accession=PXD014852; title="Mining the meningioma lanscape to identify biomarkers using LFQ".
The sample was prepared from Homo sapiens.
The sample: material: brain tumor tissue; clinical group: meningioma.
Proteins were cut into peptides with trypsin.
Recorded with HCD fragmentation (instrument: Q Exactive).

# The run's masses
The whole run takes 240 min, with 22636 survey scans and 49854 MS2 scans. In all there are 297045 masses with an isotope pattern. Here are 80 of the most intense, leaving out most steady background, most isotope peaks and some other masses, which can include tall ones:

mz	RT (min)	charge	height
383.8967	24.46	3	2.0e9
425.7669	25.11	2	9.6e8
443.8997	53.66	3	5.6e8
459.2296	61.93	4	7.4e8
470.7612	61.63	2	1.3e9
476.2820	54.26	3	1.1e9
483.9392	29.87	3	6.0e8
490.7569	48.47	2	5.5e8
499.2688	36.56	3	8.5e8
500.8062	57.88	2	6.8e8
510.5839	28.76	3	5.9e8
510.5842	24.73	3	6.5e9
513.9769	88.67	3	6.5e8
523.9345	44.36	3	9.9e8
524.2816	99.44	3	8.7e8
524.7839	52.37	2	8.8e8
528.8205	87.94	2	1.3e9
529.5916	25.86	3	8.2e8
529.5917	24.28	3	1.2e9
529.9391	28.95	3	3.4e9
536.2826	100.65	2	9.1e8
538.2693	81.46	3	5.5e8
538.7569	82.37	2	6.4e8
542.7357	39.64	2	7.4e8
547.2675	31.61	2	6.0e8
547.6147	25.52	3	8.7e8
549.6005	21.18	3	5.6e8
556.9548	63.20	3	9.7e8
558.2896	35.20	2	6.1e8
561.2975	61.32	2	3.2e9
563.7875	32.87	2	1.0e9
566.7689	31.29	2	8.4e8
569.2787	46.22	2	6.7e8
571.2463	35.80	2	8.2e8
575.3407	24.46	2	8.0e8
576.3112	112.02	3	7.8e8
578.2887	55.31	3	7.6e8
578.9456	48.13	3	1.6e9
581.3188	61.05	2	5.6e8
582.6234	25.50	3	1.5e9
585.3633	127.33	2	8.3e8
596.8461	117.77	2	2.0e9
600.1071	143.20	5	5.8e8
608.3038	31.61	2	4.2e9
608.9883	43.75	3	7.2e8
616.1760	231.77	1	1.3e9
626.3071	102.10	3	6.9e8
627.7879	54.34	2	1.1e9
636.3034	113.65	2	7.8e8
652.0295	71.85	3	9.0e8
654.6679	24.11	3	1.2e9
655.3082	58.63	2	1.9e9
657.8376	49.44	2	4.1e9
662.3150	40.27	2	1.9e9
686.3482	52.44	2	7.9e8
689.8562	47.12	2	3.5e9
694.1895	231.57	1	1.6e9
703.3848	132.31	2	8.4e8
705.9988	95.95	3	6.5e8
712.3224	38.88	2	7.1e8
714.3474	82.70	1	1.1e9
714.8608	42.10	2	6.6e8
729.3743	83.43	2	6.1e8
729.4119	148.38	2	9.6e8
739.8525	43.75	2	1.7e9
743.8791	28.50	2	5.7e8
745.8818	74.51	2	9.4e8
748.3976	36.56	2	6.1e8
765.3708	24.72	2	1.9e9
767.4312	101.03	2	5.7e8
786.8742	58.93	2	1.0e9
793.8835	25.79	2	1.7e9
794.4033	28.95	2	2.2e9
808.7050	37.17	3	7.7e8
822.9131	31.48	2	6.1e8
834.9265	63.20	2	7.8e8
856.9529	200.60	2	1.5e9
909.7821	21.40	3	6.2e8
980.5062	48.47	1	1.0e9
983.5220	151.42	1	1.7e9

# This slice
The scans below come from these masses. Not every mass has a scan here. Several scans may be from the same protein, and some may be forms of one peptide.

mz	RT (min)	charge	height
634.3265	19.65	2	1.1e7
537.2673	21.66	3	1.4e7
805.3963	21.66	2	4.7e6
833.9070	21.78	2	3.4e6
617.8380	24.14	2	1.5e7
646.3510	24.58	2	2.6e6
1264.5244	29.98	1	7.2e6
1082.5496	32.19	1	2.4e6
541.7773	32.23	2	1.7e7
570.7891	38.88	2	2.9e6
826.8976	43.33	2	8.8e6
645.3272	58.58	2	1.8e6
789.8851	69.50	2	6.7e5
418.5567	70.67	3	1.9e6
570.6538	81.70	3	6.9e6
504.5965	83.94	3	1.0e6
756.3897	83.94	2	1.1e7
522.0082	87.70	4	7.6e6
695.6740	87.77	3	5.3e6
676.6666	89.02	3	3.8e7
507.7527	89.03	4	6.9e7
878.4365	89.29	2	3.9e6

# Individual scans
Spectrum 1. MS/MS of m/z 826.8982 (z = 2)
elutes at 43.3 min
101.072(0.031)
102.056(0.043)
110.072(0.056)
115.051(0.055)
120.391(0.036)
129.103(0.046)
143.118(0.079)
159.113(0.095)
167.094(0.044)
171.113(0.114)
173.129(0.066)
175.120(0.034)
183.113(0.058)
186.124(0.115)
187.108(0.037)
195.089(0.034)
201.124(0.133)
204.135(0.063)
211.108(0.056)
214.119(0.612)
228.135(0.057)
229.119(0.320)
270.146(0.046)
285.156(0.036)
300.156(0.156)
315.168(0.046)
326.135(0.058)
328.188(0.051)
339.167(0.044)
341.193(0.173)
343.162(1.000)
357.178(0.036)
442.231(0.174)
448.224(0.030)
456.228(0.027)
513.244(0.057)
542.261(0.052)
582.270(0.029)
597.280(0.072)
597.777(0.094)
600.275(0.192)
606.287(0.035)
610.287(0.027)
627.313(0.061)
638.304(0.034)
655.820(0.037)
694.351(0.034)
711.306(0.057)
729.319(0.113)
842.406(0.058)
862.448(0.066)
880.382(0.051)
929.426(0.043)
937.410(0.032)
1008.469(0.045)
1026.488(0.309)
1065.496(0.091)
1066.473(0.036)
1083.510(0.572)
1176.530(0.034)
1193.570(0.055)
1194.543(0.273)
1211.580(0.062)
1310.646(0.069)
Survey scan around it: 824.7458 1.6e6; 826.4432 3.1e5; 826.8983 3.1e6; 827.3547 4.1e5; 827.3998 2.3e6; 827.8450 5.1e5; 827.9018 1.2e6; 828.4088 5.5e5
Possible sequences:
1) (+43.01)-AVEVQGPSLESGDHGK	good, 85%
Source protein: Neuroblast differentiation-associated protein AHNAK (AHNAK, Q09666)
Ion assignments:
101.072(0.031) <immonium Q>
102.056(0.043) <immonium E>
110.072(0.056) <immonium H>
115.051(0.055) <b1>
120.391(0.036) <n/a>
129.103(0.046) <y1-H2O>
143.118(0.079) <n/a>
159.113(0.095) <n/a>
167.094(0.044) <internal-HG-CO>
171.113(0.114) <n/a>
173.129(0.066) <internal-SL-CO>
175.120(0.034) <n/a>
183.113(0.058) <internal-SL-H2O>
186.124(0.115) <a2>
187.108(0.037) <y2-NH3>
195.089(0.034) <internal-HG>
201.124(0.133) <internal-SL>
204.135(0.063) <y2>
211.108(0.056) <internal-VE-H2O>
214.119(0.612) <b2>
228.135(0.057) <internal-VQ>
229.119(0.320) <internal-VE>
270.146(0.046) <n/a>
285.156(0.036) <internal-VQG>
300.156(0.156) <n/a>
315.168(0.046) <a3>
326.135(0.058) <n/a>
328.188(0.051) <internal-VEV>
339.167(0.044) <internal-EVQ-H2O>
341.193(0.173) <y3>
343.162(1.000) <b3>
357.178(0.036) <internal-EVQ>
442.231(0.174) <b4>
448.224(0.030) <n/a>
456.228(0.027) <n/a>
513.244(0.057) <y5>
542.261(0.052) <y11++>
582.270(0.029) <y6-H2O>
597.280(0.072) <y12-H2O++>
597.777(0.094) <y12-NH3++>
600.275(0.192) <y6>
606.287(0.035) <y12++>
610.287(0.027) <b6-NH3>
627.313(0.061) <b6>
638.304(0.034) <n/a>
655.820(0.037) <y13++>
694.351(0.034) <n/a>
711.306(0.057) <y7-H2O>
729.319(0.113) <y7>
842.406(0.058) <y8>
862.448(0.066) <n/a>
880.382(0.051) <n/a>
929.426(0.043) <y9>
937.410(0.032) <n/a>
1008.469(0.045) <y10-H2O>
1026.488(0.309) <y10>
1065.496(0.091) <y11-H2O>
1066.473(0.036) <y11-NH3>
1083.510(0.572) <y11>
1176.530(0.034) <n/a>
1193.570(0.055) <y12-H2O>
1194.543(0.273) <y12-NH3>
1211.580(0.062) <y12>
1310.646(0.069) <y13>

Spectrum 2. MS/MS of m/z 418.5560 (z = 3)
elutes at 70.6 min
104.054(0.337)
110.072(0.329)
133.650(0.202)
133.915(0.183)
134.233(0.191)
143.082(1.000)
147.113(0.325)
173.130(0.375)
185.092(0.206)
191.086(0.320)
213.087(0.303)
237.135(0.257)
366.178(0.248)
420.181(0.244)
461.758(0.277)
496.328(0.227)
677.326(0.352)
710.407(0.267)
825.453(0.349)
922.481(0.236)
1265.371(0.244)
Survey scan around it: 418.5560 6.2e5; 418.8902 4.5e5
Possible sequences:
1) ISMPDVDLHVK	firm, 98%
Source protein: Neuroblast differentiation-associated protein AHNAK (AHNAK, Q09666)
Ion assignments:
104.054(0.337) <immonium M>
110.072(0.329) <immonium H>
133.650(0.202) <n/a>
133.915(0.183) <n/a>
134.233(0.191) <n/a>
143.082(1.000) <n/a>
147.113(0.325) <y1>
173.130(0.375) <a2>
185.092(0.206) <internal-PD-CO>
191.086(0.320) <n/a>
213.087(0.303) <internal-PD>
237.135(0.257) <internal-HV>
366.178(0.248) <internal-DLH>
420.181(0.244) <n/a>
461.758(0.277) <y8++>
496.328(0.227) <y4>
677.326(0.352) <internal-PDVDLH>
710.407(0.267) <y6>
825.453(0.349) <y7>
922.481(0.236) <y8>
1265.371(0.244) <n/a>

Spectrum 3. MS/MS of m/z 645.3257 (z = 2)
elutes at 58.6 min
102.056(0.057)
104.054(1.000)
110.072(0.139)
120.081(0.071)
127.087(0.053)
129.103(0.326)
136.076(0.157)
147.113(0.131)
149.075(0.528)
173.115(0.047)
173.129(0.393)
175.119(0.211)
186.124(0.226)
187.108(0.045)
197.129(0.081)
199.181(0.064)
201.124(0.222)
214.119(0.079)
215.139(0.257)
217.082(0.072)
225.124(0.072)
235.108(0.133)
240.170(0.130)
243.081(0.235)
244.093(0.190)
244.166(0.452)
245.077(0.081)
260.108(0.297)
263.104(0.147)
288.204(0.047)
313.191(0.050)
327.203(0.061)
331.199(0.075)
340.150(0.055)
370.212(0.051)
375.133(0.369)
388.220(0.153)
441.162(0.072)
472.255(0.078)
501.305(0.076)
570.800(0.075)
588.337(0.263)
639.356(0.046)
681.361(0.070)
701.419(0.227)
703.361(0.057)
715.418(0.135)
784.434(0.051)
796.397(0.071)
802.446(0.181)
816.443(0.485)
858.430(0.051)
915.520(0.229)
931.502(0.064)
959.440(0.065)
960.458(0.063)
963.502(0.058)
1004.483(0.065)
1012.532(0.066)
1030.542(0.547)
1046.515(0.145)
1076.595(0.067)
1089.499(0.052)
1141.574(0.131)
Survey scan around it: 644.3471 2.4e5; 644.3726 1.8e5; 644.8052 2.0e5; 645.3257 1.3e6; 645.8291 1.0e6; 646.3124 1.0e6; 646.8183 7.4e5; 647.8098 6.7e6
Possible sequences:
1) MQDVDLSLGSPK	firm, 99%
Source protein: Neuroblast differentiation-associated protein AHNAK (AHNAK, Q09666)
Ion assignments:
102.056(0.057) <n/a>
104.054(1.000) <immonium M>
110.072(0.139) <n/a>
120.081(0.071) <n/a>
127.087(0.053) <n/a>
129.103(0.326) <y1-H2O>
136.076(0.157) <n/a>
147.113(0.131) <y1>
149.075(0.528) <n/a>
173.115(0.047) <n/a>
173.129(0.393) <internal-LS-CO>
175.119(0.211) <n/a>
186.124(0.226) <n/a>
187.108(0.045) <n/a>
197.129(0.081) <n/a>
199.181(0.064) <n/a>
201.124(0.222) <internal-LS>
214.119(0.079) <n/a>
215.139(0.257) <n/a>
217.082(0.072) <n/a>
225.124(0.072) <n/a>
235.108(0.133) <n/a>
240.170(0.130) <n/a>
243.081(0.235) <b2-NH3>
244.093(0.190) <internal-QD>
244.166(0.452) <y2>
245.077(0.081) <n/a>
260.108(0.297) <b2>
263.104(0.147) <n/a>
288.204(0.047) <n/a>
313.191(0.050) <y3-H2O>
327.203(0.061) <n/a>
331.199(0.075) <y3>
340.150(0.055) <n/a>
370.212(0.051) <y4-H2O>
375.133(0.369) <b3>
388.220(0.153) <y4>
441.162(0.072) <n/a>
472.255(0.078) <n/a>
501.305(0.076) <y5>
570.800(0.075) <y11-H2O++>
588.337(0.263) <y6>
639.356(0.046) <n/a>
681.361(0.070) <n/a>
701.419(0.227) <y7>
703.361(0.057) <n/a>
715.418(0.135) <n/a>
784.434(0.051) <n/a>
796.397(0.071) <n/a>
802.446(0.181) <n/a>
816.443(0.485) <y8>
858.430(0.051) <n/a>
915.520(0.229) <y9>
931.502(0.064) <n/a>
959.440(0.065) <n/a>
960.458(0.063) <n/a>
963.502(0.058) <n/a>
1004.483(0.065) <n/a>
1012.532(0.066) <y10-H2O>
1030.542(0.547) <y10>
1046.515(0.145) <n/a>
1076.595(0.067) <n/a>
1089.499(0.052) <n/a>
1141.574(0.131) <y11-NH3>

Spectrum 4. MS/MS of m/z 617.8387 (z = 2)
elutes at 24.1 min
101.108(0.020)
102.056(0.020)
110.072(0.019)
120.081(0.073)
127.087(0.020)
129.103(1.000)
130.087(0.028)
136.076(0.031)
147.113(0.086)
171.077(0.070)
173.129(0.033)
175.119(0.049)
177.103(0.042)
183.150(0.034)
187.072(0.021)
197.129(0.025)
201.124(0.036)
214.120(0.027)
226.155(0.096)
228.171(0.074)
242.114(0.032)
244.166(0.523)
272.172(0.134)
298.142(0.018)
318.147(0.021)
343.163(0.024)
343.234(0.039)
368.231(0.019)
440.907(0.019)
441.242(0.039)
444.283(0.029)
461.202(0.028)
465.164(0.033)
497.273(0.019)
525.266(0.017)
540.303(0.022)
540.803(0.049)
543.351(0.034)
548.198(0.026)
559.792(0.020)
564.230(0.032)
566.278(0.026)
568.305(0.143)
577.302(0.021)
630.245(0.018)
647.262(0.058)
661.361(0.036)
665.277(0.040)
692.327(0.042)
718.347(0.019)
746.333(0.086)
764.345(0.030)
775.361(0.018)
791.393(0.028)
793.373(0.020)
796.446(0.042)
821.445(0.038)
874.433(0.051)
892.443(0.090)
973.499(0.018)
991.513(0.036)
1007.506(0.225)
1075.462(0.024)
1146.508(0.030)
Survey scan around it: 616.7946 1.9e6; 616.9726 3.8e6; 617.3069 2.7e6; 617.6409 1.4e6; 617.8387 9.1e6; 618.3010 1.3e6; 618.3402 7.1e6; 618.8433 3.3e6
Possible sequences:
1) VKGEYDVTVPK	firm, 99%
Source protein: Neuroblast differentiation-associated protein AHNAK (AHNAK, Q09666)
Ion assignments:
101.108(0.020) <immonium K>
102.056(0.020) <immonium E>
110.072(0.019) <n/a>
120.081(0.073) <n/a>
127.087(0.020) <n/a>
129.103(1.000) <y1-H2O>
130.087(0.028) <y1-NH3>
136.076(0.031) <immonium Y>
147.113(0.086) <y1>
171.077(0.070) <n/a>
173.129(0.033) <n/a>
175.119(0.049) <n/a>
177.103(0.042) <n/a>
183.150(0.034) <n/a>
187.072(0.021) <n/a>
197.129(0.025) <n/a>
201.124(0.036) <n/a>
214.120(0.027) <n/a>
226.155(0.096) <y2-H2O>
228.171(0.074) <b2>
242.114(0.032) <n/a>
244.166(0.523) <y2>
272.172(0.134) <n/a>
298.142(0.018) <n/a>
318.147(0.021) <n/a>
343.163(0.024) <n/a>
343.234(0.039) <y3>
368.231(0.019) <n/a>
440.907(0.019) <n/a>
441.242(0.039) <n/a>
444.283(0.029) <y4>
461.202(0.028) <n/a>
465.164(0.033) <internal-GEYD>
497.273(0.019) <n/a>
525.266(0.017) <n/a>
540.303(0.022) <n/a>
540.803(0.049) <n/a>
543.351(0.034) <y5>
548.198(0.026) <n/a>
559.792(0.020) <y10-NH3++>
564.230(0.032) <n/a>
566.278(0.026) <n/a>
568.305(0.143) <y10++>
577.302(0.021) <b5>
630.245(0.018) <n/a>
647.262(0.058) <n/a>
661.361(0.036) <n/a>
665.277(0.040) <n/a>
692.327(0.042) <b6>
718.347(0.019) <n/a>
746.333(0.086) <n/a>
764.345(0.030) <n/a>
775.361(0.018) <n/a>
791.393(0.028) <b7>
793.373(0.020) <n/a>
796.446(0.042) <n/a>
821.445(0.038) <y7>
874.433(0.051) <b8-H2O>
892.443(0.090) <b8>
973.499(0.018) <b9-H2O>
991.513(0.036) <b9>
1007.506(0.225) <y9>
1075.462(0.024) <n/a>
1146.508(0.030) <n/a>

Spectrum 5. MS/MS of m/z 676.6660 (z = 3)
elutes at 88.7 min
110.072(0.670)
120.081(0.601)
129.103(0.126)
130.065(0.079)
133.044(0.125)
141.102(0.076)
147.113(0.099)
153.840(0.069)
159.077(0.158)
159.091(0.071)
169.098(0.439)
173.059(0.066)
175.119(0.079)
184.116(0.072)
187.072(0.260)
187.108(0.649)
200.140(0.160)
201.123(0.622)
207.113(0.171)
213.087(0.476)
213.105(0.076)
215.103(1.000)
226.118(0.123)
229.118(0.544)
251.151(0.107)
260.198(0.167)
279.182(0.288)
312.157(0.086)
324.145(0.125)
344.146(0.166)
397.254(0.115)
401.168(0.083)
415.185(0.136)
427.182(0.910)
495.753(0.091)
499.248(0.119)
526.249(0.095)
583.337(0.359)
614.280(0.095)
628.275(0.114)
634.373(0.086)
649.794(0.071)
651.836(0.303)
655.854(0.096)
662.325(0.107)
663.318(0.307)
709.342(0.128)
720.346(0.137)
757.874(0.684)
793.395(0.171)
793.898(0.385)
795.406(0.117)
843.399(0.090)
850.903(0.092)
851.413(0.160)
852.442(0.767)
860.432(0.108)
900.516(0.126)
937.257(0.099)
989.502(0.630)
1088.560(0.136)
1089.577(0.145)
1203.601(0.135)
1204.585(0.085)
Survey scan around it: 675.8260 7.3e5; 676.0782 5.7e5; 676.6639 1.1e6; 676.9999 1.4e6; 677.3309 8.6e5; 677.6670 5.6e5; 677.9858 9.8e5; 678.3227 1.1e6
Possible sequences:
1) VDIDAPDVDVHGPDWHLK	firm, 99%
Source protein: Neuroblast differentiation-associated protein AHNAK (AHNAK, Q09666)
Ion assignments:
110.072(0.670) <immonium H>
120.081(0.601) <n/a>
129.103(0.126) <y1-H2O>
130.065(0.079) <n/a>
133.044(0.125) <n/a>
141.102(0.076) <internal-AP-CO>
147.113(0.099) <y1>
153.840(0.069) <n/a>
159.077(0.158) <internal-DA-CO>
159.091(0.071) <immonium W>
169.098(0.439) <internal-AP>
173.059(0.066) <n/a>
175.119(0.079) <n/a>
184.116(0.072) <n/a>
187.072(0.260) <internal-DA>
187.108(0.649) <a2>
200.140(0.160) <n/a>
201.123(0.622) <internal-DI-CO>
207.113(0.171) <n/a>
213.087(0.476) <internal-PD>
213.105(0.076) <n/a>
215.103(1.000) <b2>
226.118(0.123) <n/a>
229.118(0.544) <internal-DI>
251.151(0.107) <internal-HL>
260.198(0.167) <y2>
279.182(0.288) <n/a>
312.157(0.086) <internal-PDV>
324.145(0.125) <internal-WH>
344.146(0.166) <internal-DID>
397.254(0.115) <y3>
401.168(0.083) <n/a>
415.185(0.136) <internal-DIDA>
427.182(0.910) <internal-PDVD>
495.753(0.091) <n/a>
499.248(0.119) <n/a>
526.249(0.095) <internal-PDVDV>
583.337(0.359) <y4>
614.280(0.095) <n/a>
628.275(0.114) <n/a>
634.373(0.086) <n/a>
649.794(0.071) <n/a>
651.836(0.303) <y11++>
655.854(0.096) <n/a>
662.325(0.107) <n/a>
663.318(0.307) <n/a>
709.342(0.128) <y12++>
720.346(0.137) <n/a>
757.874(0.684) <y13++>
793.395(0.171) <y14++>
793.898(0.385) <n/a>
795.406(0.117) <y6>
843.399(0.090) <n/a>
850.903(0.092) <y15++>
851.413(0.160) <y15++ iso1>
852.442(0.767) <y7>
860.432(0.108) <n/a>
900.516(0.126) <n/a>
937.257(0.099) <n/a>
989.502(0.630) <y8>
1088.560(0.136) <y9>
1089.577(0.145) <n/a>
1203.601(0.135) <y10>
1204.585(0.085) <n/a>

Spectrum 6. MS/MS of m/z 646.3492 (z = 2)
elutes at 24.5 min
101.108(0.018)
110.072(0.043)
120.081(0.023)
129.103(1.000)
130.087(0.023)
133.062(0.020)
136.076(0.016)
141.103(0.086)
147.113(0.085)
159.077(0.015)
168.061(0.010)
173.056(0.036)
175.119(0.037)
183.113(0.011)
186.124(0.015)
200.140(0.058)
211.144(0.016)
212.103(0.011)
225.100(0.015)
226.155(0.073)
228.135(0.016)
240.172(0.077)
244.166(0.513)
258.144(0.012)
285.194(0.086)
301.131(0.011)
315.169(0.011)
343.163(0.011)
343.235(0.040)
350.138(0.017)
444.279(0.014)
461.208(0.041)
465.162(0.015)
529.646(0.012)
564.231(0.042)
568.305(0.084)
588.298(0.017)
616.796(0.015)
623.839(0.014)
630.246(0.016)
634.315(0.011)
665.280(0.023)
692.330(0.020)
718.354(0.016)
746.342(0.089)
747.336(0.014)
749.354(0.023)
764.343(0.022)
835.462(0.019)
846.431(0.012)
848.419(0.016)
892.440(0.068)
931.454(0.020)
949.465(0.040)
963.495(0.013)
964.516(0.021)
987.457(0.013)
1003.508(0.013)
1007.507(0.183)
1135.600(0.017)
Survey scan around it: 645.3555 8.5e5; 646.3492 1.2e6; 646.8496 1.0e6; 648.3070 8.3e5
Compared with scan 4, this peptide measures about 57.02 Da heavier. Shared peaks include scan 4's y1, y2, y3, y4, y9 and y10++. Shifted by that mass: that scan's b2 to 285.19, b5 to 634.32, b6 to 749.35, b7 to 848.42, b8 to 949.47.
Possible sequences:
1) (+57.02)-VKGEYDVTVPK	good, 90%
Source protein: Neuroblast differentiation-associated protein AHNAK (AHNAK, Q09666)
Ion assignments:
101.108(0.018) <immonium K>
110.072(0.043) <n/a>
120.081(0.023) <n/a>
129.103(1.000) <a1>
130.087(0.023) <y1-NH3>
133.062(0.020) <n/a>
136.076(0.016) <immonium Y>
141.103(0.086) <n/a>
147.113(0.085) <y1>
159.077(0.015) <n/a>
168.061(0.010) <n/a>
173.056(0.036) <n/a>
175.119(0.037) <n/a>
183.113(0.011) <n/a>
186.124(0.015) <internal-KG>
200.140(0.058) <n/a>
211.144(0.016) <n/a>
212.103(0.011) <n/a>
225.100(0.015) <n/a>
226.155(0.073) <y2-H2O>
228.135(0.016) <n/a>
240.172(0.077) <n/a>
244.166(0.513) <y2>
258.144(0.012) <n/a>
285.194(0.086) <b2>
301.131(0.011) <n/a>
315.169(0.011) <internal-KGE>
343.163(0.011) <n/a>
343.235(0.040) <y3>
350.138(0.017) <internal-GEY>
444.279(0.014) <y4>
461.208(0.041) <n/a>
465.162(0.015) <internal-GEYD>
529.646(0.012) <n/a>
564.231(0.042) <n/a>
568.305(0.084) <y10++>
588.298(0.017) <n/a>
616.796(0.015) <n/a>
623.839(0.014) <n/a>
630.246(0.016) <n/a>
634.315(0.011) <b5>
665.280(0.023) <n/a>
692.330(0.020) <n/a>
718.354(0.016) <n/a>
746.342(0.089) <n/a>
747.336(0.014) <n/a>
749.354(0.023) <b6>
764.343(0.022) <n/a>
835.462(0.019) <n/a>
846.431(0.012) <n/a>
848.419(0.016) <b7>
892.440(0.068) <n/a>
931.454(0.020) <b8-H2O>
949.465(0.040) <b8>
963.495(0.013) <n/a>
964.516(0.021) <n/a>
987.457(0.013) <n/a>
1003.508(0.013) <n/a>
1007.507(0.183) <y9>
1135.600(0.017) <y10>

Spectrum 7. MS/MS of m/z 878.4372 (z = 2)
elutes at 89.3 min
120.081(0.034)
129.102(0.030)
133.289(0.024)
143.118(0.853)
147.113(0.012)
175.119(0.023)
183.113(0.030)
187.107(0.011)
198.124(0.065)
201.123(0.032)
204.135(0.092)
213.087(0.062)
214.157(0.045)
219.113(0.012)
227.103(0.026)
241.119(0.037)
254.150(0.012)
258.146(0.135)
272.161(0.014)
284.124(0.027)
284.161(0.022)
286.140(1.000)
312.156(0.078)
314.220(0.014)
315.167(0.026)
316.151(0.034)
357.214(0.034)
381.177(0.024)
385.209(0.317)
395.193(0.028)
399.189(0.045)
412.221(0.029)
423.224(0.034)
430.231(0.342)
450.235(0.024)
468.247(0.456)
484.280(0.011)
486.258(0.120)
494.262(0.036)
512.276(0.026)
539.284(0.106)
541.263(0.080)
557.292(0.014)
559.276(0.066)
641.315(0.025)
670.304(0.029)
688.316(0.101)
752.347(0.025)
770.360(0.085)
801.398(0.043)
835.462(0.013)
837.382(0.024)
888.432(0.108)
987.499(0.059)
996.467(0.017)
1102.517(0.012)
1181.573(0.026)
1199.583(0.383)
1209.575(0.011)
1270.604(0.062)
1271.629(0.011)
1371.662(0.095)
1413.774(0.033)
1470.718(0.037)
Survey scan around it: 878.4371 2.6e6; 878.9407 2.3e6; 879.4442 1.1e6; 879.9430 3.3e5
Possible sequences:
1) (+57.02)-IDVTAPDVSIEEPEGK	fair, 70%
Source protein: Neuroblast differentiation-associated protein AHNAK (AHNAK, Q09666), if the peptide is right
Ion assignments:
120.081(0.034) <n/a>
129.102(0.030) <y1-H2O>
133.289(0.024) <n/a>
143.118(0.853) <a1>
147.113(0.012) <y1>
175.119(0.023) <n/a>
183.113(0.030) <internal-VT-H2O>
187.107(0.011) <y2-NH3>
198.124(0.065) <n/a>
201.123(0.032) <internal-VT>
204.135(0.092) <y2>
213.087(0.062) <internal-PD>
214.157(0.045) <n/a>
219.113(0.012) <n/a>
227.103(0.026) <internal-EP>
241.119(0.037) <n/a>
254.150(0.012) <internal-VTA-H2O>
258.146(0.135) <a2>
272.161(0.014) <internal-VTA>
284.124(0.027) <internal-APD>
284.161(0.022) <n/a>
286.140(1.000) <b2>
312.156(0.078) <internal-PDV>
314.220(0.014) <n/a>
315.167(0.026) <y3-H2O>
316.151(0.034) <y3-NH3>
357.214(0.034) <a3>
381.177(0.024) <n/a>
385.209(0.317) <b3>
395.193(0.028) <n/a>
399.189(0.045) <internal-PDVS>
412.221(0.029) <y4-H2O>
423.224(0.034) <n/a>
430.231(0.342) <y4>
450.235(0.024) <n/a>
468.247(0.456) <b4-H2O>
484.280(0.011) <n/a>
486.258(0.120) <b4>
494.262(0.036) <y9++>
512.276(0.026) <internal-PDVSI>
539.284(0.106) <b5-H2O>
541.263(0.080) <y5-H2O>
557.292(0.014) <b5>
559.276(0.066) <y5>
641.315(0.025) <internal-PDVSIE>
670.304(0.029) <y6-H2O>
688.316(0.101) <y6>
752.347(0.025) <n/a>
770.360(0.085) <n/a>
801.398(0.043) <y7>
835.462(0.013) <n/a>
837.382(0.024) <n/a>
888.432(0.108) <y8>
987.499(0.059) <y9>
996.467(0.017) <n/a>
1102.517(0.012) <y10>
1181.573(0.026) <y11-H2O>
1199.583(0.383) <y11>
1209.575(0.011) <n/a>
1270.604(0.062) <y12>
1271.629(0.011) <n/a>
1371.662(0.095) <y13>
1413.774(0.033) <n/a>
1470.718(0.037) <y14>

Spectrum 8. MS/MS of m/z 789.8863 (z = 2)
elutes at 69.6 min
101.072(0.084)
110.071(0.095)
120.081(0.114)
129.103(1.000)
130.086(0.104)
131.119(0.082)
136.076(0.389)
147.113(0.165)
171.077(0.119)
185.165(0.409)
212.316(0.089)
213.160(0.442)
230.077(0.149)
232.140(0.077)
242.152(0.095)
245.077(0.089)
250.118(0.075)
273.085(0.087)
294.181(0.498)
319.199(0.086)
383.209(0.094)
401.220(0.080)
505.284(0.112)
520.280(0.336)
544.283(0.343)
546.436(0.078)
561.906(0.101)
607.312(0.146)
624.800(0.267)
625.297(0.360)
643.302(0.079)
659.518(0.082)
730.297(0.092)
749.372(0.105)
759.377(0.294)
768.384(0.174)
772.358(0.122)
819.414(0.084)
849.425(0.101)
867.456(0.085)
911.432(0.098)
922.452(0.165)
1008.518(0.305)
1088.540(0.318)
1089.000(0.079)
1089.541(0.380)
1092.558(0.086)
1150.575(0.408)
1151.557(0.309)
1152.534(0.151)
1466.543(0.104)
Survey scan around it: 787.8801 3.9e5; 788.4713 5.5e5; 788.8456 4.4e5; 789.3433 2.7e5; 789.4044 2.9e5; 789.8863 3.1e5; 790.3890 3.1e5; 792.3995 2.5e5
Possible sequences:
1) (+43.01)-EGAKDIDISSPEFK	fair, 80%
Source protein: Neuroblast differentiation-associated protein AHNAK (AHNAK, Q09666), if the peptide is right
Ion assignments:
101.072(0.084) <n/a>
110.071(0.095) <n/a>
120.081(0.114) <immonium F>
129.103(1.000) <y1-H2O>
130.086(0.104) <y1-NH3>
131.119(0.082) <n/a>
136.076(0.389) <n/a>
147.113(0.165) <y1>
171.077(0.119) <n/a>
185.165(0.409) <n/a>
212.316(0.089) <n/a>
213.160(0.442) <n/a>
230.077(0.149) <b2>
232.140(0.077) <n/a>
242.152(0.095) <n/a>
245.077(0.089) <n/a>
250.118(0.075) <n/a>
273.085(0.087) <n/a>
294.181(0.498) <y2>
319.199(0.086) <n/a>
383.209(0.094) <n/a>
401.220(0.080) <n/a>
505.284(0.112) <n/a>
520.280(0.336) <y4>
544.283(0.343) <n/a>
546.436(0.078) <n/a>
561.906(0.101) <n/a>
607.312(0.146) <y5>
624.800(0.267) <n/a>
625.297(0.360) <n/a>
643.302(0.079) <b12++>
659.518(0.082) <n/a>
730.297(0.092) <n/a>
749.372(0.105) <n/a>
759.377(0.294) <n/a>
768.384(0.174) <n/a>
772.358(0.122) <b7>
819.414(0.084) <n/a>
849.425(0.101) <n/a>
867.456(0.085) <n/a>
911.432(0.098) <n/a>
922.452(0.165) <y8>
1008.518(0.305) <n/a>
1088.540(0.318) <n/a>
1089.000(0.079) <n/a>
1089.541(0.380) <n/a>
1092.558(0.086) <n/a>
1150.575(0.408) <y10>
1151.557(0.309) <n/a>
1152.534(0.151) <n/a>
1466.543(0.104) <n/a>

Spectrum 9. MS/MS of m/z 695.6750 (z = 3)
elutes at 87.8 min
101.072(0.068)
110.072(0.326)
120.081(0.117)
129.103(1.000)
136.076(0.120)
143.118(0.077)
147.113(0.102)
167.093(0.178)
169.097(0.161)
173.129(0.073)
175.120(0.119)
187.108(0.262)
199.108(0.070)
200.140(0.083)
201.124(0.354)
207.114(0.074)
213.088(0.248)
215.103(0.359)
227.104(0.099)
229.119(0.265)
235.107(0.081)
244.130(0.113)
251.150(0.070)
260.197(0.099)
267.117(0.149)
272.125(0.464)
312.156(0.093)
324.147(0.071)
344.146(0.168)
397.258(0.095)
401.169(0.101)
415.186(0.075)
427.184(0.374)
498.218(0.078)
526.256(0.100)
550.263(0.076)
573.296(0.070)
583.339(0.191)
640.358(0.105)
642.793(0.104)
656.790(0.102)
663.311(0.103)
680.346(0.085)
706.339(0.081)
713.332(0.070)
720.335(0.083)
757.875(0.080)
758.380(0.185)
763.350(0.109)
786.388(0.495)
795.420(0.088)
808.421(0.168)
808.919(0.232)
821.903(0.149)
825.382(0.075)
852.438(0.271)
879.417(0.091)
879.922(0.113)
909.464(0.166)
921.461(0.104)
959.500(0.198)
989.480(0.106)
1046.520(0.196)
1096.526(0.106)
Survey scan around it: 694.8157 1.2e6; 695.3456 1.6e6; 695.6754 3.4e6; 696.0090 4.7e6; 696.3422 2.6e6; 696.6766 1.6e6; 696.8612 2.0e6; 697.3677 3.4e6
Compared with scan 5, this peptide measures about 57.03 Da heavier. Recurring here: that scan's b2, y1, y2, y3, y4, y6 and y7. Shifted by that mass, divided by the ion's charge: that scan's y8 to 1046.52, y11++ to 680.35, y13++ to 786.39, y14++ to 821.90, y15++ to 879.42.
Possible sequences:
1) VDIDAPDVDVH(+57.02)GPDWHLK	tentative, 55%
2) VDIDAPDVDVHGPD(+57.02)WHLK	speculative, 10%
3) VDIDAPDVDVHGPDWH(+57.02)LK	speculative, 5%
Positional isomers that this scan does not fully resolve.
Source protein: Neuroblast differentiation-associated protein AHNAK (AHNAK, Q09666), if the peptide is right
Ion assignments for the leading candidate:
101.072(0.068) <n/a>
110.072(0.326) <immonium H>
120.081(0.117) <n/a>
129.103(1.000) <y1-H2O>
136.076(0.120) <n/a>
143.118(0.077) <n/a>
147.113(0.102) <y1>
167.093(0.178) <n/a>
169.097(0.161) <n/a>
173.129(0.073) <n/a>
175.120(0.119) <n/a>
187.108(0.262) <a2>
199.108(0.070) <n/a>
200.140(0.083) <n/a>
201.124(0.354) <n/a>
207.114(0.074) <n/a>
213.088(0.248) <n/a>
215.103(0.359) <b2>
227.104(0.099) <n/a>
229.119(0.265) <n/a>
235.107(0.081) <n/a>
244.130(0.113) <n/a>
251.150(0.070) <n/a>
260.197(0.099) <y2>
267.117(0.149) <n/a>
272.125(0.464) <n/a>
312.156(0.093) <internal-PDV>
324.147(0.071) <n/a>
344.146(0.168) <internal-DID>
397.258(0.095) <y3>
401.169(0.101) <n/a>
415.186(0.075) <internal-DIDA>
427.184(0.374) <internal-PDVD>
498.218(0.078) <n/a>
526.256(0.100) <internal-PDVDV>
550.263(0.076) <n/a>
573.296(0.070) <y9++>
583.339(0.191) <y4>
640.358(0.105) <n/a>
642.793(0.104) <n/a>
656.790(0.102) <n/a>
663.311(0.103) <n/a>
680.346(0.085) <y11++>
706.339(0.081) <n/a>
713.332(0.070) <n/a>
720.335(0.083) <internal-PDVDVH(+57.02)>
757.875(0.080) <n/a>
758.380(0.185) <n/a>
763.350(0.109) <n/a>
786.388(0.495) <y13++>
795.420(0.088) <y6>
808.421(0.168) <n/a>
808.919(0.232) <n/a>
821.903(0.149) <y14++>
825.382(0.075) <n/a>
852.438(0.271) <y7>
879.417(0.091) <y15++>
879.922(0.113) <y15++ iso1>
909.464(0.166) <n/a>
921.461(0.104) <n/a>
959.500(0.198) <n/a>
989.480(0.106) <n/a>
1046.520(0.196) <y8>
1096.526(0.106) <n/a>

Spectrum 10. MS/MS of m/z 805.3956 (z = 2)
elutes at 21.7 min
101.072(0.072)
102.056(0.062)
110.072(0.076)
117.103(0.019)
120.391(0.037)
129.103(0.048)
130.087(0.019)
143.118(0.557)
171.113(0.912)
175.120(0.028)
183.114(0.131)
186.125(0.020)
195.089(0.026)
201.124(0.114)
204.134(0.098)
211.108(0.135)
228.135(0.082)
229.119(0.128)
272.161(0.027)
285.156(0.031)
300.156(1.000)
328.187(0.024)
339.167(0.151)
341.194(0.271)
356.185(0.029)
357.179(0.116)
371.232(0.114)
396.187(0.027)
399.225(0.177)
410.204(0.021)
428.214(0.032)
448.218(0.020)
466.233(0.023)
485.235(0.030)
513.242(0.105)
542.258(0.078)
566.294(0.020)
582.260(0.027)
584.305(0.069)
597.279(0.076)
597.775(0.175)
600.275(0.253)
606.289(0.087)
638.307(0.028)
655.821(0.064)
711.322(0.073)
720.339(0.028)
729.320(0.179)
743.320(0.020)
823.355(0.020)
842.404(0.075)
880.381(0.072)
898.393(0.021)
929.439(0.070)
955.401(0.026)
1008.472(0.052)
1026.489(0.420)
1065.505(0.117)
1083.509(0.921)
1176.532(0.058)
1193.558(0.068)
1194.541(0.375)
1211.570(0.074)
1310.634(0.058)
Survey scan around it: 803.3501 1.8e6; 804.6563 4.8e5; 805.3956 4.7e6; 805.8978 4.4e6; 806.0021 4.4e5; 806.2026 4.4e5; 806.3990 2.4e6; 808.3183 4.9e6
Against scan 1, the neutral mass is about 43.01 Da lighter. Shared peaks include that scan's y9, y10, y11, y11++, y12, y12++, y13 and y13++. Shifted by that mass: that scan's b2 to 171.11, b3 to 300.16, b4 to 399.23, b6 to 584.31.
Possible sequences:
1) AVEVQGPSLESGDHGK	firm, 99%
Source protein: Neuroblast differentiation-associated protein AHNAK (AHNAK, Q09666)
Ion assignments:
101.072(0.072) <immonium Q>
102.056(0.062) <immonium E>
110.072(0.076) <immonium H>
117.103(0.019) <n/a>
120.391(0.037) <n/a>
129.103(0.048) <y1-H2O>
130.087(0.019) <y1-NH3>
143.118(0.557) <a2>
171.113(0.912) <b2>
175.120(0.028) <n/a>
183.114(0.131) <internal-SL-H2O>
186.125(0.020) <y2-H2O>
195.089(0.026) <internal-HG>
201.124(0.114) <internal-SL>
204.134(0.098) <y2>
211.108(0.135) <internal-VE-H2O>
228.135(0.082) <internal-VQ>
229.119(0.128) <internal-VE>
272.161(0.027) <a3>
285.156(0.031) <internal-VQG>
300.156(1.000) <b3>
328.187(0.024) <internal-VEV>
339.167(0.151) <internal-EVQ-H2O>
341.194(0.271) <y3>
356.185(0.029) <n/a>
357.179(0.116) <internal-EVQ>
371.232(0.114) <a4>
396.187(0.027) <n/a>
399.225(0.177) <b4>
410.204(0.021) <n/a>
428.214(0.032) <n/a>
448.218(0.020) <n/a>
466.233(0.023) <n/a>
485.235(0.030) <n/a>
513.242(0.105) <y5>
542.258(0.078) <y11++>
566.294(0.020) <b6-H2O>
582.260(0.027) <y6-H2O>
584.305(0.069) <b6>
597.279(0.076) <y12-H2O++>
597.775(0.175) <y12-NH3++>
600.275(0.253) <y6>
606.289(0.087) <y12++>
638.307(0.028) <n/a>
655.821(0.064) <y13++>
711.322(0.073) <n/a>
720.339(0.028) <y14++>
729.320(0.179) <y7>
743.320(0.020) <n/a>
823.355(0.020) <n/a>
842.404(0.075) <y8>
880.381(0.072) <n/a>
898.393(0.021) <n/a>
929.439(0.070) <y9>
955.401(0.026) <n/a>
1008.472(0.052) <y10-H2O>
1026.489(0.420) <y10>
1065.505(0.117) <y11-H2O>
1083.509(0.921) <y11>
1176.532(0.058) <n/a>
1193.558(0.068) <y12-H2O>
1194.541(0.375) <y12-NH3>
1211.570(0.074) <y12>
1310.634(0.058) <y13>

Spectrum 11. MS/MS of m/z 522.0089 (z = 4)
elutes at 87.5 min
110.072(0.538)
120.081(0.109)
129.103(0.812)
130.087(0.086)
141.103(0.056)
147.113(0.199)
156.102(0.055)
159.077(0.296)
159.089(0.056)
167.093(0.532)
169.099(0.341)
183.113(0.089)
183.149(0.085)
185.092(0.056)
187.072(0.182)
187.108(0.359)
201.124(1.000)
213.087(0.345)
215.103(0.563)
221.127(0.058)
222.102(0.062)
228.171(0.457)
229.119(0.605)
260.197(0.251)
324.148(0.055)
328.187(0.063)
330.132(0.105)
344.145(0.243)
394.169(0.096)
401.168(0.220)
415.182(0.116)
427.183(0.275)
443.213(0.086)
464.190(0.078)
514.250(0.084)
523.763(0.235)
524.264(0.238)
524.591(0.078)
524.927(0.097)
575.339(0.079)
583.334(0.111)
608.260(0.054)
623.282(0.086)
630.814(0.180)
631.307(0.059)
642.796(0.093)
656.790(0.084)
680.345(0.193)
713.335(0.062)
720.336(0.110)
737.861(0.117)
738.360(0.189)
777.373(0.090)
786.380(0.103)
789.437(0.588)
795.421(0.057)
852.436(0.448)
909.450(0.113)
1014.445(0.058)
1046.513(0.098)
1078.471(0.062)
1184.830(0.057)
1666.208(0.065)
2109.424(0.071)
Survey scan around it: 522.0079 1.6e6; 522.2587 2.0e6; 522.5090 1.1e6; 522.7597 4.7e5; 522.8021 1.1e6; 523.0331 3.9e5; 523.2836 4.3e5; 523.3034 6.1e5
Against scan 5, this peptide measures about 57.03 Da heavier. Shared peaks include scan 5's b2, y1, y2, y4, y6 and y7. Moved by the same mass, divided by the ion's charge: scan 5's y8 to 1046.51, y11++ to 680.35, y12++ to 737.86, y13++ to 786.38.
Possible sequences:
1) VDIDAPDVDVH(+57.02)GPDWHLK	fair, 65%
Source protein: Neuroblast differentiation-associated protein AHNAK (AHNAK, Q09666), if the peptide is right
Ion assignments:
110.072(0.538) <immonium H>
120.081(0.109) <n/a>
129.103(0.812) <y1-H2O>
130.087(0.086) <y1-NH3>
141.103(0.056) <n/a>
147.113(0.199) <y1>
156.102(0.055) <n/a>
159.077(0.296) <n/a>
159.089(0.056) <immonium W>
167.093(0.532) <n/a>
169.099(0.341) <n/a>
183.113(0.089) <n/a>
183.149(0.085) <n/a>
185.092(0.056) <n/a>
187.072(0.182) <n/a>
187.108(0.359) <a2>
201.124(1.000) <n/a>
213.087(0.345) <n/a>
215.103(0.563) <b2>
221.127(0.058) <n/a>
222.102(0.062) <n/a>
228.171(0.457) <n/a>
229.119(0.605) <n/a>
260.197(0.251) <y2>
324.148(0.055) <n/a>
328.187(0.063) <b3>
330.132(0.105) <internal-DVD>
344.145(0.243) <internal-DID>
394.169(0.096) <n/a>
401.168(0.220) <n/a>
415.182(0.116) <internal-DIDA>
427.183(0.275) <internal-PDVD>
443.213(0.086) <b4>
464.190(0.078) <internal-H(+57.02)GPD>
514.250(0.084) <b5>
523.763(0.235) <y8++>
524.264(0.238) <y8++ iso1>
524.591(0.078) <y13+++>
524.927(0.097) <y13+++ iso1>
575.339(0.079) <n/a>
583.334(0.111) <y4>
608.260(0.054) <n/a>
623.282(0.086) <n/a>
630.814(0.180) <y10++>
631.307(0.059) <n/a>
642.796(0.093) <n/a>
656.790(0.084) <n/a>
680.345(0.193) <y11++>
713.335(0.062) <n/a>
720.336(0.110) <internal-PDVDVH(+57.02)>
737.861(0.117) <y12++>
738.360(0.189) <y12++ iso1>
777.373(0.090) <y13-H2O++>
786.380(0.103) <y13++>
789.437(0.588) <n/a>
795.421(0.057) <y6>
852.436(0.448) <y7>
909.450(0.113) <n/a>
1014.445(0.058) <n/a>
1046.513(0.098) <y8>
1078.471(0.062) <n/a>
1184.830(0.057) <n/a>
1666.208(0.065) <n/a>
2109.424(0.071) <n/a>

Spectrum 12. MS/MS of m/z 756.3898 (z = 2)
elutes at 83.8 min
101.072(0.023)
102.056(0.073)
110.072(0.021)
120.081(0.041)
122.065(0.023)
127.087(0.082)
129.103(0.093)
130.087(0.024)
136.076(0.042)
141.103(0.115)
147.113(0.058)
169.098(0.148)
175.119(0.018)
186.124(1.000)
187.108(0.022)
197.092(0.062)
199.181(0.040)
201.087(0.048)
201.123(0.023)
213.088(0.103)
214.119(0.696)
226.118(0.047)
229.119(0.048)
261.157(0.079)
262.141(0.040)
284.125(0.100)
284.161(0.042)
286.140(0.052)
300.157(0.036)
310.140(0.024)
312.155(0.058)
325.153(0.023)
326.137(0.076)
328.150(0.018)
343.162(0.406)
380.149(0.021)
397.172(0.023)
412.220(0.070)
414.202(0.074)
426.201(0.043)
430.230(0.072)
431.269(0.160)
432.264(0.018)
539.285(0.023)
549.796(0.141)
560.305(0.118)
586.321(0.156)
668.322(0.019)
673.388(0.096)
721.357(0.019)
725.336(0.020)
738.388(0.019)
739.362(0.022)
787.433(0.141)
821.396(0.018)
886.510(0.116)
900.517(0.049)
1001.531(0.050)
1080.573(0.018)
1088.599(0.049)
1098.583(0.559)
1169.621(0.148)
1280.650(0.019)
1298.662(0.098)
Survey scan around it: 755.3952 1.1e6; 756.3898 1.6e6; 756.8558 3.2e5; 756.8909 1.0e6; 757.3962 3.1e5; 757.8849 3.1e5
Possible sequences:
1) NVEAPDVNLEGLGGK	firm, 99%
Source protein: Neuroblast differentiation-associated protein AHNAK (AHNAK, Q09666)
Ion assignments:
101.072(0.023) <n/a>
102.056(0.073) <immonium E>
110.072(0.021) <n/a>
120.081(0.041) <n/a>
122.065(0.023) <n/a>
127.087(0.082) <n/a>
129.103(0.093) <y1-H2O>
130.087(0.024) <y1-NH3>
136.076(0.042) <n/a>
141.103(0.115) <internal-AP-CO>
147.113(0.058) <y1>
169.098(0.148) <internal-AP>
175.119(0.018) <n/a>
186.124(1.000) <a2>
187.108(0.022) <y2-NH3>
197.092(0.062) <b2-NH3>
199.181(0.040) <n/a>
201.087(0.048) <internal-EA>
201.123(0.023) <internal-VE-CO>
213.088(0.103) <internal-PD>
214.119(0.696) <b2>
226.118(0.047) <n/a>
229.119(0.048) <internal-VE>
261.157(0.079) <y3>
262.141(0.040) <n/a>
284.125(0.100) <internal-APD>
284.161(0.042) <n/a>
286.140(0.052) <n/a>
300.157(0.036) <internal-VEA>
310.140(0.024) <n/a>
312.155(0.058) <internal-PDV>
325.153(0.023) <b3-H2O>
326.137(0.076) <b3-NH3>
328.150(0.018) <n/a>
343.162(0.406) <b3>
380.149(0.021) <n/a>
397.172(0.023) <b4-NH3>
412.220(0.070) <n/a>
414.202(0.074) <b4>
426.201(0.043) <internal-PDVN>
430.230(0.072) <n/a>
431.269(0.160) <n/a>
432.264(0.018) <n/a>
539.285(0.023) <internal-PDVNL>
549.796(0.141) <y11++>
560.305(0.118) <y6>
586.321(0.156) <n/a>
668.322(0.019) <n/a>
673.388(0.096) <y7>
721.357(0.019) <n/a>
725.336(0.020) <n/a>
738.388(0.019) <n/a>
739.362(0.022) <n/a>
787.433(0.141) <y8>
821.396(0.018) <n/a>
886.510(0.116) <y9>
900.517(0.049) <n/a>
1001.531(0.050) <y10>
1080.573(0.018) <y11-H2O>
1088.599(0.049) <n/a>
1098.583(0.559) <y11>
1169.621(0.148) <y12>
1280.650(0.019) <y13-H2O>
1298.662(0.098) <y13>

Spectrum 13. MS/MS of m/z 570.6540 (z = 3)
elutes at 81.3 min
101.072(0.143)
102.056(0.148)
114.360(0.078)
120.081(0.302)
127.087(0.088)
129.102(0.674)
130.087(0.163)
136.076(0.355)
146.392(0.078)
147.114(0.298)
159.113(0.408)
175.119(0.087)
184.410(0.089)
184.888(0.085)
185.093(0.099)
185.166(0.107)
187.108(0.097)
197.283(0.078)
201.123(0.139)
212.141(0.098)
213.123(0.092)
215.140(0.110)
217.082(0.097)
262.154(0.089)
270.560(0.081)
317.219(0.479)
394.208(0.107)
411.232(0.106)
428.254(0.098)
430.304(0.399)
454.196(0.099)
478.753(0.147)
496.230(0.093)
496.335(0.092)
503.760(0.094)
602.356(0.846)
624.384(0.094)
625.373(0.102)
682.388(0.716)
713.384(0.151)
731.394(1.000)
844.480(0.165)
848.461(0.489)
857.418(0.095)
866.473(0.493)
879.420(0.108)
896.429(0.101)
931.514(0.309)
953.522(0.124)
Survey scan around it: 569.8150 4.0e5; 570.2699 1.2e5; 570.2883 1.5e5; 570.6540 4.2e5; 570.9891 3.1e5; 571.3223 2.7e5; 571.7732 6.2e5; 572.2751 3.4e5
Possible sequences:
1) KGPQITGPSLEGDLGLK	firm, 99%
Source protein: Neuroblast differentiation-associated protein AHNAK (AHNAK, Q09666)
Ion assignments:
101.072(0.143) <immonium Q>
102.056(0.148) <immonium E>
114.360(0.078) <n/a>
120.081(0.302) <n/a>
127.087(0.088) <n/a>
129.102(0.674) <y1-H2O>
130.087(0.163) <y1-NH3>
136.076(0.355) <n/a>
146.392(0.078) <n/a>
147.114(0.298) <y1>
159.113(0.408) <y3++>
175.119(0.087) <n/a>
184.410(0.089) <n/a>
184.888(0.085) <n/a>
185.093(0.099) <internal-PS>
185.166(0.107) <n/a>
187.108(0.097) <n/a>
197.283(0.078) <n/a>
201.123(0.139) <internal-SL>
212.141(0.098) <n/a>
213.123(0.092) <n/a>
215.140(0.110) <internal-IT>
217.082(0.097) <n/a>
262.154(0.089) <n/a>
270.560(0.081) <n/a>
317.219(0.479) <y3>
394.208(0.107) <b4-NH3>
411.232(0.106) <b4>
428.254(0.098) <n/a>
430.304(0.399) <y4>
454.196(0.099) <n/a>
478.753(0.147) <n/a>
496.230(0.093) <n/a>
496.335(0.092) <n/a>
503.760(0.094) <n/a>
602.356(0.846) <y6>
624.384(0.094) <n/a>
625.373(0.102) <b6>
682.388(0.716) <b7>
713.384(0.151) <y7-H2O>
731.394(1.000) <y7>
844.480(0.165) <y8>
848.461(0.489) <b9-H2O>
857.418(0.095) <n/a>
866.473(0.493) <b9>
879.420(0.108) <n/a>
896.429(0.101) <n/a>
931.514(0.309) <y9>
953.522(0.124) <n/a>

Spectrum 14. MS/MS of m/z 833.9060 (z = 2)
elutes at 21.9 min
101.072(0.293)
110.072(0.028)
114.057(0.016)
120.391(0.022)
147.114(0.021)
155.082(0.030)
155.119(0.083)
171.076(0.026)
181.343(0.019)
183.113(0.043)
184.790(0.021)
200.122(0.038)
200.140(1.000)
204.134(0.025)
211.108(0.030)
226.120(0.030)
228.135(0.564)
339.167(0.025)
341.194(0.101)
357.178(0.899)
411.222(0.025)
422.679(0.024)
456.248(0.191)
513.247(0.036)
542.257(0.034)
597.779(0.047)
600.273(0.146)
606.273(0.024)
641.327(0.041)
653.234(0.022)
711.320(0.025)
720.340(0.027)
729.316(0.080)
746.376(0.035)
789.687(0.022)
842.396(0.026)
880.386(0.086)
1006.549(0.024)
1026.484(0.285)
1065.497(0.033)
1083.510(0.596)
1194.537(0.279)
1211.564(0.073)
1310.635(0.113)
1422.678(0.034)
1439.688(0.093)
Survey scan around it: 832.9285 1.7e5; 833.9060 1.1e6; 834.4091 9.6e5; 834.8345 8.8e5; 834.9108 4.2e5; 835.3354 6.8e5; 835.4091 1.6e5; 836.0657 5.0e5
Compared with scan 10, the neutral mass is about 57.02 Da heavier. Recurring here: scan 10's y7, y8, y10, y11, y11++, y12, y13 and y14++. Moved by the same mass: that scan's b2 to 228.14, b3 to 357.18, b4 to 456.25, b6 to 641.33.
Possible sequences:
1) (+57.02)-AVEVQGPSLESGDHGK	fair, 70%
Source protein: Neuroblast differentiation-associated protein AHNAK (AHNAK, Q09666), if the peptide is right
Ion assignments:
101.072(0.293) <a1>
110.072(0.028) <immonium H>
114.057(0.016) <n/a>
120.391(0.022) <n/a>
147.114(0.021) <y1>
155.082(0.030) <internal-GP>
155.119(0.083) <n/a>
171.076(0.026) <n/a>
181.343(0.019) <n/a>
183.113(0.043) <n/a>
184.790(0.021) <n/a>
200.122(0.038) <n/a>
200.140(1.000) <a2>
204.134(0.025) <y2>
211.108(0.030) <n/a>
226.120(0.030) <n/a>
228.135(0.564) <b2>
339.167(0.025) <b3-H2O>
341.194(0.101) <y3>
357.178(0.899) <b3>
411.222(0.025) <n/a>
422.679(0.024) <n/a>
456.248(0.191) <b4>
513.247(0.036) <y5>
542.257(0.034) <y11++>
597.779(0.047) <y12-NH3++>
600.273(0.146) <y6>
606.273(0.024) <n/a>
641.327(0.041) <b6>
653.234(0.022) <n/a>
711.320(0.025) <n/a>
720.340(0.027) <y14++>
729.316(0.080) <y7>
746.376(0.035) <n/a>
789.687(0.022) <n/a>
842.396(0.026) <y8>
880.386(0.086) <n/a>
1006.549(0.024) <n/a>
1026.484(0.285) <y10>
1065.497(0.033) <y11-H2O>
1083.510(0.596) <y11>
1194.537(0.279) <y12-NH3>
1211.564(0.073) <y12>
1310.635(0.113) <y13>
1422.678(0.034) <n/a>
1439.688(0.093) <y14>

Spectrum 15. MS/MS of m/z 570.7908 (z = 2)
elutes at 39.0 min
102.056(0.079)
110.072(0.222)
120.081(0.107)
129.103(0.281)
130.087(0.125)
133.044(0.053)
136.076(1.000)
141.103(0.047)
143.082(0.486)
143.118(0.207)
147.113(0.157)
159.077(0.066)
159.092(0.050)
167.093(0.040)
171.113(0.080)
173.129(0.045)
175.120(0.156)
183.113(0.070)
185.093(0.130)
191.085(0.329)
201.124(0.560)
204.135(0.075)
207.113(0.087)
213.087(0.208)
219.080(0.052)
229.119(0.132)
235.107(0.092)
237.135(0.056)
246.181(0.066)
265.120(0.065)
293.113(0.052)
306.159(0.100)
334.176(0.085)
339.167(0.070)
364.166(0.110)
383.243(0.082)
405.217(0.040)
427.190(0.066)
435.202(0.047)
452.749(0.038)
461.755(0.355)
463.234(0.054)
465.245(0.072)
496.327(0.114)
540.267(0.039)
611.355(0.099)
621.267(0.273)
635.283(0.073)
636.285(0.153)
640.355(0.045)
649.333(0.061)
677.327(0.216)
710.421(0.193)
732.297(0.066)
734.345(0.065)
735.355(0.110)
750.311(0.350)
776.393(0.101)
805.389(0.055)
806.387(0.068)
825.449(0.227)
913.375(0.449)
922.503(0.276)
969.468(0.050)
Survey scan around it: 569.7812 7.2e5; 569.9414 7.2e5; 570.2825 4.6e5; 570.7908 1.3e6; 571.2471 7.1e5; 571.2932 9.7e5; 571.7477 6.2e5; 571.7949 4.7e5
Compared with scan 2, the neutral mass is about 113.08 Da lighter. The peaks in common include that scan's y1, y4, y6, y7 and y8++.
Possible sequences:
1) SMPDVDLHVK	firm, 99%
Source protein: Neuroblast differentiation-associated protein AHNAK (AHNAK, Q09666)
Ion assignments:
102.056(0.079) <n/a>
110.072(0.222) <immonium H>
120.081(0.107) <n/a>
129.103(0.281) <y1-H2O>
130.087(0.125) <y1-NH3>
133.044(0.053) <n/a>
136.076(1.000) <n/a>
141.103(0.047) <n/a>
143.082(0.486) <n/a>
143.118(0.207) <n/a>
147.113(0.157) <y1>
159.077(0.066) <n/a>
159.092(0.050) <n/a>
167.093(0.040) <n/a>
171.113(0.080) <n/a>
173.129(0.045) <n/a>
175.120(0.156) <n/a>
183.113(0.070) <n/a>
185.093(0.130) <n/a>
191.085(0.329) <a2>
201.124(0.560) <n/a>
204.135(0.075) <n/a>
207.113(0.087) <n/a>
213.087(0.208) <n/a>
219.080(0.052) <b2>
229.119(0.132) <n/a>
235.107(0.092) <n/a>
237.135(0.056) <n/a>
246.181(0.066) <y2>
265.120(0.065) <n/a>
293.113(0.052) <n/a>
306.159(0.100) <n/a>
334.176(0.085) <n/a>
339.167(0.070) <n/a>
364.166(0.110) <n/a>
383.243(0.082) <y3>
405.217(0.040) <n/a>
427.190(0.066) <n/a>
435.202(0.047) <n/a>
452.749(0.038) <y8-H2O++>
461.755(0.355) <y8++>
463.234(0.054) <n/a>
465.245(0.072) <internal-VDLH>
496.327(0.114) <y4>
540.267(0.039) <internal-PDVDL>
611.355(0.099) <y5>
621.267(0.273) <n/a>
635.283(0.073) <n/a>
636.285(0.153) <n/a>
640.355(0.045) <n/a>
649.333(0.061) <n/a>
677.327(0.216) <internal-PDVDLH>
710.421(0.193) <y6>
732.297(0.066) <n/a>
734.345(0.065) <n/a>
735.355(0.110) <n/a>
750.311(0.350) <n/a>
776.393(0.101) <n/a>
805.389(0.055) <n/a>
806.387(0.068) <n/a>
825.449(0.227) <y7>
913.375(0.449) <n/a>
922.503(0.276) <y8>
969.468(0.050) <n/a>

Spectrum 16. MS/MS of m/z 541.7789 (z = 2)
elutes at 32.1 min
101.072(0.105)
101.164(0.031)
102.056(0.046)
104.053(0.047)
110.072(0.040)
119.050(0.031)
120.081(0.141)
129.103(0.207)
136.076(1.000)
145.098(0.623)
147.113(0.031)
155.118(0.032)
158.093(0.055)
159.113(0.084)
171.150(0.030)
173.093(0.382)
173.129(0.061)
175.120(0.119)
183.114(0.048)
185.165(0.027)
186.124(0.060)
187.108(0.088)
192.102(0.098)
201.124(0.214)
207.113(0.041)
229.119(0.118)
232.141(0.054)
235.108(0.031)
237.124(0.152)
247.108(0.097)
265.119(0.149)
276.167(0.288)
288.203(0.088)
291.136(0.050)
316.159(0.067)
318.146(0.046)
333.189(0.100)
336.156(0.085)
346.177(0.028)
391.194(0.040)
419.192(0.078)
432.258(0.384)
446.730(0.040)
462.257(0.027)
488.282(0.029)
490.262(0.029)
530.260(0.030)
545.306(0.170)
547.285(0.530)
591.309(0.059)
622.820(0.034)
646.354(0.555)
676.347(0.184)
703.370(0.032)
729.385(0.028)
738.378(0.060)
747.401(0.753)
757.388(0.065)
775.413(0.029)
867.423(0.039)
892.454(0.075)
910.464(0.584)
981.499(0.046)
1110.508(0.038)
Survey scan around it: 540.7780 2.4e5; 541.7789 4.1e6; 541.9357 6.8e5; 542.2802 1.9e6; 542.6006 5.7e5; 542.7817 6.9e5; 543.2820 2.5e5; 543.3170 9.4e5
Possible sequences:
1) TAYTVDVTGR	firm, 99%
Source protein: Neuroblast differentiation-associated protein AHNAK (AHNAK, Q09666)
Ion assignments:
101.072(0.105) <n/a>
101.164(0.031) <n/a>
102.056(0.046) <n/a>
104.053(0.047) <n/a>
110.072(0.040) <n/a>
119.050(0.031) <n/a>
120.081(0.141) <n/a>
129.103(0.207) <n/a>
136.076(1.000) <immonium Y>
145.098(0.623) <a2>
147.113(0.031) <n/a>
155.118(0.032) <n/a>
158.093(0.055) <y1-NH3>
159.113(0.084) <n/a>
171.150(0.030) <n/a>
173.093(0.382) <b2>
173.129(0.061) <internal-TV-CO>
175.120(0.119) <y1>
183.114(0.048) <internal-TV-H2O>
185.165(0.027) <n/a>
186.124(0.060) <n/a>
187.108(0.088) <n/a>
192.102(0.098) <n/a>
201.124(0.214) <internal-TV>
207.113(0.041) <internal-AY-CO>
229.119(0.118) <n/a>
232.141(0.054) <y2>
235.108(0.031) <internal-AY>
237.124(0.152) <internal-YT-CO>
247.108(0.097) <internal-YT-H2O>
265.119(0.149) <internal-YT>
276.167(0.288) <n/a>
288.203(0.088) <n/a>
291.136(0.050) <n/a>
316.159(0.067) <y3-NH3>
318.146(0.046) <b3-H2O>
333.189(0.100) <y3>
336.156(0.085) <b3>
346.177(0.028) <n/a>
391.194(0.040) <n/a>
419.192(0.078) <b4-H2O>
432.258(0.384) <y4>
446.730(0.040) <y8-H2O++>
462.257(0.027) <n/a>
488.282(0.029) <n/a>
490.262(0.029) <n/a>
530.260(0.030) <y5-NH3>
545.306(0.170) <n/a>
547.285(0.530) <y5>
591.309(0.059) <n/a>
622.820(0.034) <n/a>
646.354(0.555) <y6>
676.347(0.184) <n/a>
703.370(0.032) <n/a>
729.385(0.028) <y7-H2O>
738.378(0.060) <n/a>
747.401(0.753) <y7>
757.388(0.065) <n/a>
775.413(0.029) <n/a>
867.423(0.039) <n/a>
892.454(0.075) <y8-H2O>
910.464(0.584) <y8>
981.499(0.046) <y9>
1110.508(0.038) <n/a>

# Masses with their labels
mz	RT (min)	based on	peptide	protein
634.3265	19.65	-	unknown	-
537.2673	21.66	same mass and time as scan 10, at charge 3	AVEVQGPSLESGDHGK	AHNAK
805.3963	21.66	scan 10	AVEVQGPSLESGDHGK	AHNAK
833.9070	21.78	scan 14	(+57.02)-AVEVQGPSLESGDHGK (uncertain)	AHNAK, if the peptide is right
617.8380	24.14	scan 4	VKGEYDVTVPK	AHNAK
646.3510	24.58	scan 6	(+57.02)-VKGEYDVTVPK	AHNAK
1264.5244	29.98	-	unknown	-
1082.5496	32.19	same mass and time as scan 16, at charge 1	TAYTVDVTGR	AHNAK
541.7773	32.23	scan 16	TAYTVDVTGR	AHNAK
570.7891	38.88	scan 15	SMPDVDLHVK	AHNAK
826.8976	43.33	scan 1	(+43.01)-AVEVQGPSLESGDHGK	AHNAK
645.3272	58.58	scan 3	MQDVDLSLGSPK	AHNAK
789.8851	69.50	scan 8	(+43.01)-EGAKDIDISSPEFK (uncertain)	AHNAK, if the peptide is right
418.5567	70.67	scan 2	ISMPDVDLHVK	AHNAK
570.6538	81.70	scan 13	KGPQITGPSLEGDLGLK	AHNAK
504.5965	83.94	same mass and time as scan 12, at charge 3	NVEAPDVNLEGLGGK	AHNAK
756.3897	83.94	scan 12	NVEAPDVNLEGLGGK	AHNAK
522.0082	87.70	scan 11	VDIDAPDVDVH(+57.02)GPDWHLK (uncertain)	AHNAK, if the peptide is right
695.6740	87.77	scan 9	VDIDAPDVDVH(+57.02)GPDWHLK (uncertain)	AHNAK, if the peptide is right
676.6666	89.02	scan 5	VDIDAPDVDVHGPDWHLK	AHNAK
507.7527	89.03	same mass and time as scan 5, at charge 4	VDIDAPDVDVHGPDWHLK	AHNAK
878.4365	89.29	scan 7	(+57.02)-IDVTAPDVSIEEPEGK (uncertain)	AHNAK, if the peptide is right

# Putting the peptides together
- Scans 1, 2, 3, 4, 5, 6, 10, 12, 13, 15 and 16: 9 peptides of Neuroblast differentiation-associated protein AHNAK (AHNAK, Q09666). These scans cover residues 158-167, 288-303, 371-387, 502-513, 665-679, 697-707, 711-721 and 731-748 of its 5890 residues. Scans 7, 8, 9, 11 and 14 may belong here too.